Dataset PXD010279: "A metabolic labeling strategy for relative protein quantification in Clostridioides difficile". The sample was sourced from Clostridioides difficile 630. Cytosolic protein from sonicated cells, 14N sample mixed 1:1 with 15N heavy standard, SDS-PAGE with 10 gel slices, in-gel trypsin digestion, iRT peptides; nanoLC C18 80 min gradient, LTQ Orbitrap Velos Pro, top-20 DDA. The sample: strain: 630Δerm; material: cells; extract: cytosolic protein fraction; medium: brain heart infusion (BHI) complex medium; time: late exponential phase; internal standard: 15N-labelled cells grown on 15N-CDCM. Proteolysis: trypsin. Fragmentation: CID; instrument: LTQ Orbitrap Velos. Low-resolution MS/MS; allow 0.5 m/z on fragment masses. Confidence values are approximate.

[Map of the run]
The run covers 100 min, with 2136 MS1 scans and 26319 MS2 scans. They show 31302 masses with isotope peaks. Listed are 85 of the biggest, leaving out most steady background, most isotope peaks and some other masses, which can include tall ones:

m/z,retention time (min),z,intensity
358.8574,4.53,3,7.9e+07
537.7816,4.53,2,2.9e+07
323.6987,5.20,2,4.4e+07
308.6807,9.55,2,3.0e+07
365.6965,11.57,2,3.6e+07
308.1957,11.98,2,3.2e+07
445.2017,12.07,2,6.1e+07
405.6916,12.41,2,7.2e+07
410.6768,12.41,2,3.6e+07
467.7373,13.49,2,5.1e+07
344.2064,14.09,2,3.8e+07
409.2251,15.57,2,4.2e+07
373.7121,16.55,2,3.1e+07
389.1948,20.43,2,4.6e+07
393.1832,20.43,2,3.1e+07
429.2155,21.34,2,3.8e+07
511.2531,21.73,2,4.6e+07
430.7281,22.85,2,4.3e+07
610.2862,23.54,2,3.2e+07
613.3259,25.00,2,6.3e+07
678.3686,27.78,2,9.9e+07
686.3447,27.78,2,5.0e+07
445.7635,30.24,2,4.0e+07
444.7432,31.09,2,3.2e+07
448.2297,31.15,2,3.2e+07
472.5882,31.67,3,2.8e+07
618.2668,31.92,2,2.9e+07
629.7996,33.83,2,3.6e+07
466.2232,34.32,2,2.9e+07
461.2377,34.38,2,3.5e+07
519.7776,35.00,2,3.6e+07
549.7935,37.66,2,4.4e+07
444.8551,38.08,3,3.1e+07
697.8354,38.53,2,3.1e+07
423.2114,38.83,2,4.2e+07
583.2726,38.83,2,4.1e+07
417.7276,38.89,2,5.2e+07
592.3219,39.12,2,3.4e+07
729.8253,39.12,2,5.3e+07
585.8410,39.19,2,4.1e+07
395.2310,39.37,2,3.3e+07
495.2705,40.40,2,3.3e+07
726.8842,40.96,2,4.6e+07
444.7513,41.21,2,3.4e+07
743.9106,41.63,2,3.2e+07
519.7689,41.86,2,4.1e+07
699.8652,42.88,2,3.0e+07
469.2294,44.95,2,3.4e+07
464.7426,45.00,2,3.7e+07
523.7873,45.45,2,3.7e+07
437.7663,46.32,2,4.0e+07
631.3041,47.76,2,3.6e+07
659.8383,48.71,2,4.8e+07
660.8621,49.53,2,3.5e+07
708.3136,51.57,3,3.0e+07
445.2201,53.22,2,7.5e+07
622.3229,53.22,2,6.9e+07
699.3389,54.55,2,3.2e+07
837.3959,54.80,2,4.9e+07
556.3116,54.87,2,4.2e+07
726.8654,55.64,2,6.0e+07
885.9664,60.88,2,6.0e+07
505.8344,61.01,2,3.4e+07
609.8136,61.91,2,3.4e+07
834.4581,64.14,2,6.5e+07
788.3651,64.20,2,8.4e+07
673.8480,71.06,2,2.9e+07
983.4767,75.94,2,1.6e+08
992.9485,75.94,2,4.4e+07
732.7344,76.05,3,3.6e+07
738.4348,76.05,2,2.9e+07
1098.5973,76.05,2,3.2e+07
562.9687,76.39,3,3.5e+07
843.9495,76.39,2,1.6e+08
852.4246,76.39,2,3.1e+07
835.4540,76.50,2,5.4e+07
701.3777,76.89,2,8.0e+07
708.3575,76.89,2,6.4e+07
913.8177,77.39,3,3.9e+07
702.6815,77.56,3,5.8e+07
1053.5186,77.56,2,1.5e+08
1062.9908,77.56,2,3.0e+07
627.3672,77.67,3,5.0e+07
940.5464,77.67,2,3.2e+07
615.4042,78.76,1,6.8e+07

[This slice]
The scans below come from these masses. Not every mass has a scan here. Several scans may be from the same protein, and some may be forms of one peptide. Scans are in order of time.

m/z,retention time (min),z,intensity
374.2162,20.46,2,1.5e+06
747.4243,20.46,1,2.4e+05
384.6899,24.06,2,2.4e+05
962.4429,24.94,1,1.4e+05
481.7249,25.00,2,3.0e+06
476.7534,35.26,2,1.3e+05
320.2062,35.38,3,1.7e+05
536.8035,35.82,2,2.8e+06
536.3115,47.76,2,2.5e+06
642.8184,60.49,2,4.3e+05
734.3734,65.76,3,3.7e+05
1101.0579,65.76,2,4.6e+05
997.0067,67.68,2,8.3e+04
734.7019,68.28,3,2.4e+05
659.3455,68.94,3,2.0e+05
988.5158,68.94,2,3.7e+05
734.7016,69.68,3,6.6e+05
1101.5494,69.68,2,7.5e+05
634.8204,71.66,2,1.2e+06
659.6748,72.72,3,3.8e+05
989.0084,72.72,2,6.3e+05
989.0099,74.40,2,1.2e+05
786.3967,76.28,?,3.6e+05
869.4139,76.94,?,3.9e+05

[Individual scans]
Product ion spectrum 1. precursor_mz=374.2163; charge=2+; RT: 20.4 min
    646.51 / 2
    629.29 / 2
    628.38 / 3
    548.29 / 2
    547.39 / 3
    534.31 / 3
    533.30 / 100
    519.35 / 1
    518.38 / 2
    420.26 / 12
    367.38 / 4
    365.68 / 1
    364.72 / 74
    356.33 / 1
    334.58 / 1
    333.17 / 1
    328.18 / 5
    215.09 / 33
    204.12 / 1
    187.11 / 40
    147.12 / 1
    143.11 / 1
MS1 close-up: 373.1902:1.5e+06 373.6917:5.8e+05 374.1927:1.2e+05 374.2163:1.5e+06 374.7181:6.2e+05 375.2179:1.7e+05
Peaks accounted for: 147.12 y1, 333.17 y3, 420.26 y4, 533.30 y5, 215.09 b2, 328.18 b3, 628.38 y6-H2O, 187.11 a2, 364.72 prec-H2O²⁺, 534.31 y5+i
Likeliest peptide: TLISGEK (secure)
Source protein: Aspartate--ammonia ligase (asnA, Q183C9)

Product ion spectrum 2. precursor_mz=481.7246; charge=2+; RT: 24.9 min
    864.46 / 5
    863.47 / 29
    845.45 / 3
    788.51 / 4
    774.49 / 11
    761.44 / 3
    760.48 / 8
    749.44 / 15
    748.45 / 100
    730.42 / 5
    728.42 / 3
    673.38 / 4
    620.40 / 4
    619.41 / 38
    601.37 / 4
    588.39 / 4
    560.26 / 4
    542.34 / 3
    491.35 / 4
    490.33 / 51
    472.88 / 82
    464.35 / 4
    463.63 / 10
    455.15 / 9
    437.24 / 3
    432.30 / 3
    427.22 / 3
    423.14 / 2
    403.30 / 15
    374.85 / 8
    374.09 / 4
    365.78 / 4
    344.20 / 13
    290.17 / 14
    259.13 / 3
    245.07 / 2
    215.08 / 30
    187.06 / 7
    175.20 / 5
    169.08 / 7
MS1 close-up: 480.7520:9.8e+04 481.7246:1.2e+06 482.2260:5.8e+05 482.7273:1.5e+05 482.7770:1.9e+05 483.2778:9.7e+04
Peaks accounted for: 175.20 y1, 290.17 y2, 403.30 y3, 490.33 y4, 619.41 y5, 748.45 y6, 374.85 y6²⁺, 863.47 y7, 432.30 y7²⁺, 215.08 b2, 344.20 b3, 560.26 b5, 673.38 b6, 788.51 b7, 601.37 y5-H2O, 730.42 y6-H2O, 845.45 y7-H2O, 455.15 b4-H2O, 542.34 b5-H2O, 760.48 a7, 472.88 prec-H2O²⁺, 491.35 y4+i, 620.40 y5+i, 749.44 y6+i, 864.46 y7+i
Likeliest peptide: VDEESLDR (secure)
Source protein: Aspartate--ammonia ligase (asnA, Q183C9)

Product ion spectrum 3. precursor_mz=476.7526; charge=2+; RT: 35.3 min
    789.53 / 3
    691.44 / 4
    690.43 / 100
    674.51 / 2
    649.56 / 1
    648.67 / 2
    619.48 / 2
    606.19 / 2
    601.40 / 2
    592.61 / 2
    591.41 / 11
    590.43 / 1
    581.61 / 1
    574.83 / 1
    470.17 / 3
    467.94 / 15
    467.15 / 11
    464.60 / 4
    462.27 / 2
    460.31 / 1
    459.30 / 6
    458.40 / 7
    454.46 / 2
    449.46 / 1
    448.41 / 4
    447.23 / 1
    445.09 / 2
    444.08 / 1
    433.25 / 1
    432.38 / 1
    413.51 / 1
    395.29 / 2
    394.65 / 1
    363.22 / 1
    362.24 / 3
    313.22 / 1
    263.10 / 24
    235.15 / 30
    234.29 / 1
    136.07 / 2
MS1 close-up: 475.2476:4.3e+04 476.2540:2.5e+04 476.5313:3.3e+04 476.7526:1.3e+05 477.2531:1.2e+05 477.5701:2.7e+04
Peaks accounted for: 462.27 y4, 591.41 y5, 690.43 y6, 789.53 y7, 263.10 b2, 362.24 b3, 606.19 b5, 235.15 a2, 467.94 prec-H2O²⁺, 592.61 y5+i
Likeliest peptide: YVVEDISK (secure)
Source protein: DNA integrity scanning protein DisA (disA, Q18CB2)

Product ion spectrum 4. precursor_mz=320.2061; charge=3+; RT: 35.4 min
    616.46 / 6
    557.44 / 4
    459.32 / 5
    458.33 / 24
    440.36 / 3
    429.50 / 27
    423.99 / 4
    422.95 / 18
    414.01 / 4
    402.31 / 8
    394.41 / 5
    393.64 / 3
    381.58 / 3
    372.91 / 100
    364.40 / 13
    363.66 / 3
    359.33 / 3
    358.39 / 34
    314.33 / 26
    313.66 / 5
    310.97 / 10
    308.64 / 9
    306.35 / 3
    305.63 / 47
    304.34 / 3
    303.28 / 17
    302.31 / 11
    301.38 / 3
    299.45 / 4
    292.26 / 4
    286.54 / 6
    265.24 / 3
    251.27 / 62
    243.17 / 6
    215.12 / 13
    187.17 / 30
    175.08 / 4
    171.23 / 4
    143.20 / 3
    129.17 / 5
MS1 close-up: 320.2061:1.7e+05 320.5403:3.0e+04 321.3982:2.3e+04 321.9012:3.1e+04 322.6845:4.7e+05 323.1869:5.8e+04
Peaks accounted for: 175.08 y1, 303.28 y2, 402.31 y3, 251.27 y4²⁺, 616.46 y5, 308.64 y5²⁺, 372.91 y6²⁺, 429.50 y7²⁺, 215.12 b2, 458.33 b4, 557.44 b5, 440.36 b4-H2O, 187.17 a2, 314.33 prec-H2O³⁺, 459.32 b4+i
Likeliest peptide: TLKDVVKR (secure)
Source protein: Aspartate--ammonia ligase (asnA, Q183C9)

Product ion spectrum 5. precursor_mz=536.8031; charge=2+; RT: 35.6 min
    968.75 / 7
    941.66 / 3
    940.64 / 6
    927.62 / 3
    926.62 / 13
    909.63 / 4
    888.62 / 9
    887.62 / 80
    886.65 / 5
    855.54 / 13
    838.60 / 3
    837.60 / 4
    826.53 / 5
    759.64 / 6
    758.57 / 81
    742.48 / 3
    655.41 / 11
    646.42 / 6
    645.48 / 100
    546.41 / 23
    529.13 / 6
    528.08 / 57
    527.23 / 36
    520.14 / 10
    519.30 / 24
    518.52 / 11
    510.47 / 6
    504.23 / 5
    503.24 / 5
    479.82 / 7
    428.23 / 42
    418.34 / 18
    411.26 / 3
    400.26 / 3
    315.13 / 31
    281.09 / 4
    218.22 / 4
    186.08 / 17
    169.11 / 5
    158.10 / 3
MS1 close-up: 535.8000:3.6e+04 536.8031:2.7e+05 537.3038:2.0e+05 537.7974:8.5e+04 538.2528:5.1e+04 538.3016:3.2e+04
Peaks accounted for: 218.22 y2, 418.34 y4, 546.41 y5, 645.48 y6, 758.57 y7, 887.62 y8, 479.82 y9²⁺, 186.08 b2, 315.13 b3, 428.23 b4, 655.41 b6, 742.48 b7, 855.54 b8, 926.62 b9, 940.64 y9-H2O, 169.11 b2-NH3, 411.26 b4-NH3, 510.47 b5-NH3, 837.60 b8-H2O, 909.63 b9-NH3, 158.10 a2, 528.08 prec-H2O²⁺, 646.42 y6+i, 759.64 y7+i, 888.62 y8+i, 927.62 b9+i
Likeliest peptide: NAEIVQSLAK (secure)
Source protein: Aspartate--ammonia ligase (asnA, Q183C9)

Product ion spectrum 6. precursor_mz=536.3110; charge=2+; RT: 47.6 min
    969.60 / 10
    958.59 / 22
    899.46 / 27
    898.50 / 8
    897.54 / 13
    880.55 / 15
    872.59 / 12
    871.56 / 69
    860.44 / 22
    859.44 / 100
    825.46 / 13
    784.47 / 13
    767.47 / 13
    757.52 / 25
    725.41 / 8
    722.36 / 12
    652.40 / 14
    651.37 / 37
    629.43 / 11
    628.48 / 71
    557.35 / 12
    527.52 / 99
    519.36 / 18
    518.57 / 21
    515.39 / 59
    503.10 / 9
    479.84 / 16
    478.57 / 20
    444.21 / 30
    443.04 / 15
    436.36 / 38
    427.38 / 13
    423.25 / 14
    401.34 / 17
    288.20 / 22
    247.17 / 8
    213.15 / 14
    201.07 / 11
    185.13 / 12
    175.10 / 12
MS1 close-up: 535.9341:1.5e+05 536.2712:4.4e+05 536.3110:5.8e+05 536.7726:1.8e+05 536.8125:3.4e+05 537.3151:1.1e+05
Peaks accounted for: 175.10 y1, 288.20 y2, 401.34 y3, 515.39 y4, 628.48 y5, 757.52 y6, 871.56 y7, 436.36 y7²⁺, 958.59 y8, 479.84 y8²⁺, 201.07 b2, 444.21 b4, 557.35 b5, 784.47 b7, 897.54 b8, 767.47 b7-NH3, 880.55 b8-NH3, 527.52 prec-H2O²⁺, 629.43 y5+i, 872.59 y7+i, 898.50 b8+i
Likeliest peptide: LSNELNLIR (secure)
Source protein: Aspartate--ammonia ligase (asnA, Q183C9)

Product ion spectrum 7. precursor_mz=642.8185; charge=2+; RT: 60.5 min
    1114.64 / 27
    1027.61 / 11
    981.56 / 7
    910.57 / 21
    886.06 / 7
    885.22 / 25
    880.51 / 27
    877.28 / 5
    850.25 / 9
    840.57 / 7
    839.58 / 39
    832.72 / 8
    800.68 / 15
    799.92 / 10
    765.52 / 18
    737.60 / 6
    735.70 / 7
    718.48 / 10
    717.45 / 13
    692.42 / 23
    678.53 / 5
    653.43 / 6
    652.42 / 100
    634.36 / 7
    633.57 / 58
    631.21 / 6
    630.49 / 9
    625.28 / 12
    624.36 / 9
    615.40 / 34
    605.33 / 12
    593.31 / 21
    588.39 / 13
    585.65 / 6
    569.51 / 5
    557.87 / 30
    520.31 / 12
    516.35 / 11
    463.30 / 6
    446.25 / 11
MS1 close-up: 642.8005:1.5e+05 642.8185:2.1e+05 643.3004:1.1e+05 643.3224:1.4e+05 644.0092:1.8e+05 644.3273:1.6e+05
Peaks accounted for: 652.42 y5, 765.52 y6, 880.51 y7, 1027.61 y8, 1114.64 y9, 557.87 y9²⁺, 520.31 b5, 615.40 b6-H2O, 653.43 y5+i
Likeliest peptide: AVSFDIPFM[Oxidation]NK (secure)
Source protein: Aspartate--ammonia ligase (asnA, Q183C9)

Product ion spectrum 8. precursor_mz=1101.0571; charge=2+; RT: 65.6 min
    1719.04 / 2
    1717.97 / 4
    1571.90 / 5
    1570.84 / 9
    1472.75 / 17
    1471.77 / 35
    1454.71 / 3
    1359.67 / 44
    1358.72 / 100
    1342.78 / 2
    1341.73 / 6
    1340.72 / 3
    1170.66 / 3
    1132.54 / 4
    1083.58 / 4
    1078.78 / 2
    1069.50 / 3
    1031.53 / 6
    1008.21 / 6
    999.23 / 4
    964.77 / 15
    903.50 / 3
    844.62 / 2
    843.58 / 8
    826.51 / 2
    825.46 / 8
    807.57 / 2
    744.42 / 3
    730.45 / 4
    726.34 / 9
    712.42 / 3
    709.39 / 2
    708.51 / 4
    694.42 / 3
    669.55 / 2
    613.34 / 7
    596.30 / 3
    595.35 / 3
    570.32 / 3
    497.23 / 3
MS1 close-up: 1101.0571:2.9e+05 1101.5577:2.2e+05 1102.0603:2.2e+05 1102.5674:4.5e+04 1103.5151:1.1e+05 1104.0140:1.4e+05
Peaks accounted for: 903.50 y8, 1031.53 y10, 1132.54 y11, 1358.72 y13, 1471.77 y14, 1570.84 y15, 1717.97 y16, 964.77 y18²⁺, 1008.21 y19²⁺, 730.45 b7, 843.58 b8, 1170.66 b11, 1340.72 y13-H2O, 1341.73 y13-NH3, 1454.71 y14-NH3, 613.34 b6-H2O, 712.42 b7-H2O, 825.46 b8-H2O, 844.62 b8+i, 1342.78 y13-NH3+i, 1359.67 y13+i, 1472.75 y14+i, 1571.90 y15+i, 1719.04 y16+i
Likeliest peptide: VSSPLFVLPETGANDNLNGEK (probable)
Source protein: Aspartate--ammonia ligase (asnA, Q183C9)

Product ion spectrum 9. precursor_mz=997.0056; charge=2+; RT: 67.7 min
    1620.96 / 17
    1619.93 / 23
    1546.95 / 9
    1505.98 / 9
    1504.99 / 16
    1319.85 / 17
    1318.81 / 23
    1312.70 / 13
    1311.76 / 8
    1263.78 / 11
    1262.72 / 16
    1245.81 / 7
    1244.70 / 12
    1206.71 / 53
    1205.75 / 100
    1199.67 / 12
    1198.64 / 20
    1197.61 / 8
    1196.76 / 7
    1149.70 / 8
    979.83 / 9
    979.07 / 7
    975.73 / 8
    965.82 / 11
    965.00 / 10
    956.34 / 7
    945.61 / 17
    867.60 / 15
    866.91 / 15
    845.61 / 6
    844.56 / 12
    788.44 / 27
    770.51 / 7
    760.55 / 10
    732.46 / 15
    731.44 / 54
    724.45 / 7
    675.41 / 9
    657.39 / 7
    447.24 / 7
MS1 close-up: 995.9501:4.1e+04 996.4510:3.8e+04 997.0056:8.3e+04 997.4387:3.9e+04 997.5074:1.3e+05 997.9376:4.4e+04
Peaks accounted for: 447.24 y4, 731.44 y8, 844.56 y9, 945.61 y10, 1205.75 y12, 1318.81 y13, 724.45 y14²⁺, 1504.99 y15, 1619.93 y16, 866.91 y17²⁺, 675.41 b6, 788.44 b7, 1149.70 b10, 1262.72 b11, 1546.95 b15, 770.51 b7-H2O, 867.60 b8-H2O, 1244.70 b11-H2O, 760.55 a7, 732.46 y8+i, 845.61 y9+i, 1206.71 y12+i, 1263.78 b11+i, 1319.85 y13+i, 1505.98 y15+i, 1620.96 y16+i
Likeliest peptide: M[Oxidation]LLN[Deamidated]GELPYTIGGGIGQSR (probable)
Source protein: Aspartate--ammonia ligase (asnA, Q183C9)

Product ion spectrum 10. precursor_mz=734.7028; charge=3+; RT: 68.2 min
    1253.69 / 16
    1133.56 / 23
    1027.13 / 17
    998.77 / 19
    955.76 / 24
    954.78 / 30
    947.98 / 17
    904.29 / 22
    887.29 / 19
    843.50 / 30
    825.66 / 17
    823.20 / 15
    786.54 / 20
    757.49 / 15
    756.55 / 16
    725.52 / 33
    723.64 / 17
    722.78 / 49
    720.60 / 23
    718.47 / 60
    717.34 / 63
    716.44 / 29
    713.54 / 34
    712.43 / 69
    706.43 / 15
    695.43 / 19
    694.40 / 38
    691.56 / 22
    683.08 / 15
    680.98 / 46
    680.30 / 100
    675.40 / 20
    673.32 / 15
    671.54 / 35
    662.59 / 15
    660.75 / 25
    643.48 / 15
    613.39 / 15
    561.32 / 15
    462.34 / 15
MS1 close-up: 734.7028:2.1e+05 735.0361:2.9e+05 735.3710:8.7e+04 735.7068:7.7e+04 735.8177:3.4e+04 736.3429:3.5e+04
Peaks accounted for: 561.32 y5, 675.40 y6, 904.29 y8, 1133.56 y11, 680.30 y13²⁺, 786.54 y15²⁺, 843.50 b8, 613.39 b6-H2O, 712.43 b7-H2O, 825.66 b8-H2O, 713.54 b7-H2O+i
Likeliest peptide: VSSPLFVLPETGANDNLN[Deamidated]GEK (favoured)
Source protein: Aspartate--ammonia ligase (asnA, Q183C9), if the peptide is right

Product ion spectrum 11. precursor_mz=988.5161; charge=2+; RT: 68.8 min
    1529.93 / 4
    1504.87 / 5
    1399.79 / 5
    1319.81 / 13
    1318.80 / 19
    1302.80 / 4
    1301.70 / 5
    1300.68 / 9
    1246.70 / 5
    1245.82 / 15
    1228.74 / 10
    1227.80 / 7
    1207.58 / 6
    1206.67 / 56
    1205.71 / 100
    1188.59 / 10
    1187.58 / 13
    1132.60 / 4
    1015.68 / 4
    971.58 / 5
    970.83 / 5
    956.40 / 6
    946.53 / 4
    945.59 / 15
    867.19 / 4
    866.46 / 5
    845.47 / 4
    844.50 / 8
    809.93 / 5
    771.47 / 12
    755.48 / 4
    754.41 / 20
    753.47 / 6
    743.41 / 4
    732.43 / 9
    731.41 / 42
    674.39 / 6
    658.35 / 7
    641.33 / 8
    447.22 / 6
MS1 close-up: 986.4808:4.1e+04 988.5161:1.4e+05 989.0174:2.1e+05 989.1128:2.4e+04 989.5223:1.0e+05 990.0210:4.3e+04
Compared with scan 9, the neutral mass is about 16.98 Da lighter. Recurring here: scan 9's y4, y8, y9, y10, y12, y13, y15 and y17²⁺. Moved by the same mass: that scan's b6 to 658.35, b7 to 771.47, b10 to 1132.60, b11 to 1245.82, b15 to 1529.93.
Peaks accounted for: 447.22 y4, 674.39 y7, 731.41 y8, 844.50 y9, 945.59 y10, 1205.71 y12, 1318.80 y13, 1504.87 y15, 809.93 y16²⁺, 866.46 y17²⁺, 658.35 b6, 771.47 b7, 1132.60 b10, 1245.82 b11, 1529.93 b15, 1187.58 y12-H2O, 1300.68 y13-H2O, 641.33 b6-NH3, 753.47 b7-H2O, 754.41 b7-NH3, 1227.80 b11-H2O, 1228.74 b11-NH3, 1399.79 b14-NH3, 743.41 a7, 732.43 y8+i, 755.48 b7-NH3+i, 845.47 y9+i, 946.53 y10+i, 1188.59 y12-H2O+i, 1206.67 y12+i, 1246.70 b11+i, 1319.81 y13+i
Likeliest peptide: MLLNGELPYTIGGGIGQSR (secure)
Source protein: Aspartate--ammonia ligase (asnA, Q183C9)

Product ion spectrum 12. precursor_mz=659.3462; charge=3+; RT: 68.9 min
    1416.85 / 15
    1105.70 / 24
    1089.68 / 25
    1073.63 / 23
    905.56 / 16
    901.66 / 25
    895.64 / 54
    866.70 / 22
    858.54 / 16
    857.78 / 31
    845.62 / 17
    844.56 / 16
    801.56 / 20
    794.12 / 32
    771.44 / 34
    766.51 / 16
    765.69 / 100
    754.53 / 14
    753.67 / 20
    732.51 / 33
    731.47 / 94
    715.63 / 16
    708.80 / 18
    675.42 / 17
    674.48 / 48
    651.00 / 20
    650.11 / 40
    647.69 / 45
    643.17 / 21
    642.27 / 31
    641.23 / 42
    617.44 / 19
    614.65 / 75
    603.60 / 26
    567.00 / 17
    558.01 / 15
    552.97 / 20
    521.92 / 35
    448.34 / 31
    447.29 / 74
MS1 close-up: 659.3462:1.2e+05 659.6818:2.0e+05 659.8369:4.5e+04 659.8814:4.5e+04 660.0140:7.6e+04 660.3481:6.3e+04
The same neutral mass as scan 11, in a different charge state and at about the same time. Recurring here: that scan's b7, y4, y7, y8, y9 and y17²⁺.
Peaks accounted for: 447.29 y4, 617.44 y6, 674.48 y7, 731.47 y8, 844.56 y9, 603.60 y12²⁺, 866.70 y17²⁺, 771.44 b7, 567.00 b10²⁺, 1416.85 b14, 708.80 b14²⁺, 765.69 b15²⁺, 794.12 b16²⁺, 901.66 b18²⁺, 715.63 y14-H2O²⁺, 558.01 b10-H2O²⁺, 614.65 b11-H2O²⁺, 857.78 b17²⁺ or y17-H2O²⁺, 675.42 y7+i, 732.51 y8+i
Likeliest peptide: MLLNGELPYTIGGGIGQSR (probable)
Source protein: Aspartate--ammonia ligase (asnA, Q183C9)

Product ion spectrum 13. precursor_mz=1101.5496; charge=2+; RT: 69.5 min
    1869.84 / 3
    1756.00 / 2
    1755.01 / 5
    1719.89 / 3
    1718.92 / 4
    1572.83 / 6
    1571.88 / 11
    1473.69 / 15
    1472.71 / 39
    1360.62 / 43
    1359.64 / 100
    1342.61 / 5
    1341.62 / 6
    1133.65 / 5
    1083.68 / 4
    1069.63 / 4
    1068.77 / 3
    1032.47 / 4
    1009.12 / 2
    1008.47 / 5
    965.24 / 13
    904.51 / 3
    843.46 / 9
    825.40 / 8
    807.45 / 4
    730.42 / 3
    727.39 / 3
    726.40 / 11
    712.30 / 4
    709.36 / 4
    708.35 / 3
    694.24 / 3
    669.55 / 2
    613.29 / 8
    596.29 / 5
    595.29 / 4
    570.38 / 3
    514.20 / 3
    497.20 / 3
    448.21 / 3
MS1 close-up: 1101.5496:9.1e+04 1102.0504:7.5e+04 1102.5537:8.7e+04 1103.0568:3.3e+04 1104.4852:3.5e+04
Compared with scan 8, this peptide measures about 0.99 Da heavier. Shared peaks include that scan's b7, b8, y18²⁺ and y19²⁺.
Peaks accounted for: 448.21 y4, 904.51 y8, 1032.47 y10, 1133.65 y11, 1359.64 y13, 1472.71 y14, 1571.88 y15, 1718.92 y16, 965.24 y18²⁺, 1008.47 y19²⁺, 730.42 b7, 843.46 b8, 1069.63 b10, 1755.01 b17, 1869.84 b18, 1341.62 y13-H2O, 613.29 b6-H2O, 712.30 b7-H2O, 825.40 b8-H2O, 1360.62 y13+i, 1473.69 y14+i, 1572.83 y15+i, 1719.89 y16+i, 1756.00 b17+i
Likeliest peptide: VSSPLFVLPETGANDNLN[Deamidated]GEK (probable)
Source protein: Aspartate--ammonia ligase (asnA, Q183C9)

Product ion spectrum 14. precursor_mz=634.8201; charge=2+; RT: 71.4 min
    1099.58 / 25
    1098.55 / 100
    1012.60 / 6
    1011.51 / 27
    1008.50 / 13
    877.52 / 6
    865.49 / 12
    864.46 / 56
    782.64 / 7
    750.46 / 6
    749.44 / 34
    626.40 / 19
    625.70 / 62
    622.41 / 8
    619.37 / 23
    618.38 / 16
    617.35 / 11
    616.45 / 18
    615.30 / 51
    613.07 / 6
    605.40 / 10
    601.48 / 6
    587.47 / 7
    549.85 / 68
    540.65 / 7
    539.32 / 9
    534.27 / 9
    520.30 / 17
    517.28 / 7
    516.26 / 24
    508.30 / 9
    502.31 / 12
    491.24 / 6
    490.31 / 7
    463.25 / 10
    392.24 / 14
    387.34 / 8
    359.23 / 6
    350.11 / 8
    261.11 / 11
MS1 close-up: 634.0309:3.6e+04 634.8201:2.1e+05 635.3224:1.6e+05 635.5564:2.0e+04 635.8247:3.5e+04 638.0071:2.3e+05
Relative to scan 7, the neutral mass is about 16.00 Da lighter. Shared peaks include that scan's b5. Moved by the same mass, divided by the ion's charge: that scan's y6 to 749.44, y7 to 864.46, y8 to 1011.51, y9 to 1098.55, y9²⁺ to 549.85.
Peaks accounted for: 261.11 y2, 392.24 y3, 539.32 y4, 749.44 y6, 864.46 y7, 1011.51 y8, 1098.55 y9, 549.85 y9²⁺, 520.30 b5, 877.52 b8, 1008.50 b9, 618.38 y5-H2O, 619.37 y5-NH3, 387.34 b4-H2O, 502.31 b5-H2O, 615.30 b6-H2O, 605.40 a6, 625.70 prec-H2O²⁺, 616.45 b6-H2O+i, 750.46 y6+i, 865.49 y7+i, 1012.60 y8+i, 1099.58 y9+i
Likeliest peptide: AVSFDIPFMNK (secure)
Source protein: Aspartate--ammonia ligase (asnA, Q183C9)

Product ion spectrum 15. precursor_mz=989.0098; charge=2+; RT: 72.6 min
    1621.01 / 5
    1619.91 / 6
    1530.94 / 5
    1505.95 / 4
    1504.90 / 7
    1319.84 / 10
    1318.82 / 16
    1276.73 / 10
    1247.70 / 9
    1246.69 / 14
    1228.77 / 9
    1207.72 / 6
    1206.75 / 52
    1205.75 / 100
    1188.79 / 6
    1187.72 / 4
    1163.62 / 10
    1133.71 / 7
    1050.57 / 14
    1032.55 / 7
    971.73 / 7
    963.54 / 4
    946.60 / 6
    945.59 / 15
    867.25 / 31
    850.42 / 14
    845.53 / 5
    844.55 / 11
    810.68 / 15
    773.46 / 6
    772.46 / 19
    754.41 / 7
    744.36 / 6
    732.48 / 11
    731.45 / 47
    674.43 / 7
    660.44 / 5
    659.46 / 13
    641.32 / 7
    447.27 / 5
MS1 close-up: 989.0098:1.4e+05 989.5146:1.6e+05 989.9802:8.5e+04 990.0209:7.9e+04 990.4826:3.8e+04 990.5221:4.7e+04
Compared with scan 11, this peptide measures about 0.99 Da heavier. Recurring here: that scan's y4, y7, y8, y9, y10, y12, y13 and y15.
Peaks accounted for: 447.27 y4, 674.43 y7, 731.45 y8, 844.55 y9, 945.59 y10, 1205.75 y12, 1318.82 y13, 1504.90 y15, 1619.91 y16, 810.68 y16²⁺, 867.25 y17²⁺, 659.46 b6, 772.46 b7, 1032.55 b9, 1133.71 b10, 1246.69 b11, 1530.94 b15, 1187.72 y12-H2O, 1188.79 y12-NH3, 641.32 b6-H2O, 754.41 b7-H2O, 1228.77 b11-H2O, 660.44 b6+i, 732.48 y8+i, 773.46 b7+i, 845.53 y9+i, 946.60 y10+i, 1206.75 y12+i, 1247.70 b11+i, 1319.84 y13+i, 1505.95 y15+i, 1621.01 y16+i
Likeliest peptide: MLLN[Deamidated]GELPYTIGGGIGQSR (probable)
Source protein: Aspartate--ammonia ligase (asnA, Q183C9)

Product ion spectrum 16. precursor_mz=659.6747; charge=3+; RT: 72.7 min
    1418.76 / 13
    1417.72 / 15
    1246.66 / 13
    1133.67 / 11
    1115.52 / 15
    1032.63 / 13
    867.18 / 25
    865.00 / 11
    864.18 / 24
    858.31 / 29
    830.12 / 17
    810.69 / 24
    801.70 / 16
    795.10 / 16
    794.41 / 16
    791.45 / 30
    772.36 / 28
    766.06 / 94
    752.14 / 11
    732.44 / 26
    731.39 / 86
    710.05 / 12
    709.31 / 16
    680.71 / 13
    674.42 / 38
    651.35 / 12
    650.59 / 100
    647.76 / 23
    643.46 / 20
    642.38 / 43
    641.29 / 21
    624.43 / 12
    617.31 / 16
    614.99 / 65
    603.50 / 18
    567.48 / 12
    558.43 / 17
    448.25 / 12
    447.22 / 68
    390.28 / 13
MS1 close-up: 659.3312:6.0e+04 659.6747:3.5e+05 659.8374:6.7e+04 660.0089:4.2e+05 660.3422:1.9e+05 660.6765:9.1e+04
The same neutral mass as scan 15, at another charge and at about the same time. Recurring here: that scan's b9, b10, b11, y4, y7, y8, y16²⁺ and y17²⁺.
Peaks accounted for: 390.28 y3, 447.22 y4, 617.31 y6, 674.42 y7, 731.39 y8, 603.50 y12²⁺, 810.69 y16²⁺, 867.18 y17²⁺, 772.36 b7, 1032.63 b9, 1133.67 b10, 567.48 b10²⁺, 1246.66 b11, 680.71 b13²⁺, 1417.72 b14, 709.31 b14²⁺, 766.06 b15²⁺, 794.41 b16²⁺, 641.29 b6-H2O, 1115.52 b10-H2O, 558.43 b10-H2O²⁺, 614.99 b11-H2O²⁺, 448.25 y4+i, 732.44 y8+i, 1418.76 b14+i
Likeliest peptide: MLLN[Deamidated]GELPYTIGGGIGQSR (probable)
Source protein: Aspartate--ammonia ligase (asnA, Q183C9)

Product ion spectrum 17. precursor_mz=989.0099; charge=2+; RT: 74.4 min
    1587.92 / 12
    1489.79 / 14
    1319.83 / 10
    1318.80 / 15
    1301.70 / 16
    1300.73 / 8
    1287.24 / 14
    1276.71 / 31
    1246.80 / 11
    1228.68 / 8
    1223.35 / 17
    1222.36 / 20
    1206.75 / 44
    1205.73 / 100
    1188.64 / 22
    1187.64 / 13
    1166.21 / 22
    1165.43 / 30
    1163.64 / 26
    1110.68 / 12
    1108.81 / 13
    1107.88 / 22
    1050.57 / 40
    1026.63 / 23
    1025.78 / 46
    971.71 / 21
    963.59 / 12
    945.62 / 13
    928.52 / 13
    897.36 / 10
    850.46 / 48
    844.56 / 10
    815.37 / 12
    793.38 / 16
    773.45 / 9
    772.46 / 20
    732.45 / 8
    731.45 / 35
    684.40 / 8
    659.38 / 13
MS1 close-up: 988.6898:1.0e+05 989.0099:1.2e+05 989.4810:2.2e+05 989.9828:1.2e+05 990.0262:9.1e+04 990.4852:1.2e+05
The same precursor as scan 15, but 2 min later. Shared peaks include that scan's b6, b7, b11, y8, y9, y10, y12 and y13.
Peaks accounted for: 731.45 y8, 844.56 y9, 945.62 y10, 1205.73 y12, 1318.80 y13, 659.38 b6, 772.46 b7, 1246.80 b11, 1587.92 b16, 928.52 y10-NH3, 1188.64 y12-NH3, 1228.68 b11-H2O, 732.45 y8+i, 773.45 b7+i, 1206.75 y12+i, 1319.83 y13+i
Likeliest peptide: MLLN[Deamidated]GELPYTIGGGIGQSR (favoured)
Source protein: Aspartate--ammonia ligase (asnA, Q183C9), if the peptide is right

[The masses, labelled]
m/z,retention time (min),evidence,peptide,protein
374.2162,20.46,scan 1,TLISGEK,asnA
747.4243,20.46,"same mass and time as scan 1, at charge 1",TLISGEK,asnA
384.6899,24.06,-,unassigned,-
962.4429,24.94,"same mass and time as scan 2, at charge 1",VDEESLDR,asnA
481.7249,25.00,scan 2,VDEESLDR,asnA
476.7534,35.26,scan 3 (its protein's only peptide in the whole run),YVVEDISK,disA (rests on one peptide)
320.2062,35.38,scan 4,TLKDVVKR,asnA
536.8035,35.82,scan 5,NAEIVQSLAK,asnA
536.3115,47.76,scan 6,LSNELNLIR,asnA
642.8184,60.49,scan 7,AVSFDIPFM[Oxidation]NK,asnA
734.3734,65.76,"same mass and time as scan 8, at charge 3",VSSPLFVLPETGANDNLNGEK,asnA
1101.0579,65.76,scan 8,VSSPLFVLPETGANDNLNGEK,asnA
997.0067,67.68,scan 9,M[Oxidation]LLN[Deamidated]GELPYTIGGGIGQSR,asnA
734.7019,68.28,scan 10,VSSPLFVLPETGANDNLN[Deamidated]GEK (uncertain),"asnA, if the peptide is right"
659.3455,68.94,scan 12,MLLNGELPYTIGGGIGQSR,asnA
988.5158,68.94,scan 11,MLLNGELPYTIGGGIGQSR,asnA
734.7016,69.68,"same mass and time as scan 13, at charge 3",VSSPLFVLPETGANDNLN[Deamidated]GEK,asnA
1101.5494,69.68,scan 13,VSSPLFVLPETGANDNLN[Deamidated]GEK,asnA
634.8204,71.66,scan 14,AVSFDIPFMNK,asnA
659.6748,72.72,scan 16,MLLN[Deamidated]GELPYTIGGGIGQSR,asnA
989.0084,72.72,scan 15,MLLN[Deamidated]GELPYTIGGGIGQSR,asnA
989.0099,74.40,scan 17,MLLN[Deamidated]GELPYTIGGGIGQSR (uncertain),"asnA, if the peptide is right"
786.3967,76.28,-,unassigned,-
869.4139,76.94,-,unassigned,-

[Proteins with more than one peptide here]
- Scans 1, 2, 4, 5, 6, 7, 8, 9, 11, 12, 13, 14, 15 and 16: 8 peptides of Aspartate--ammonia ligase (asnA, Q183C9). These scans cover residues 33-83, 139-146, 212-218, 255-262 and 280-298 of its 333 residues. Scans 10 and 17 may belong here too.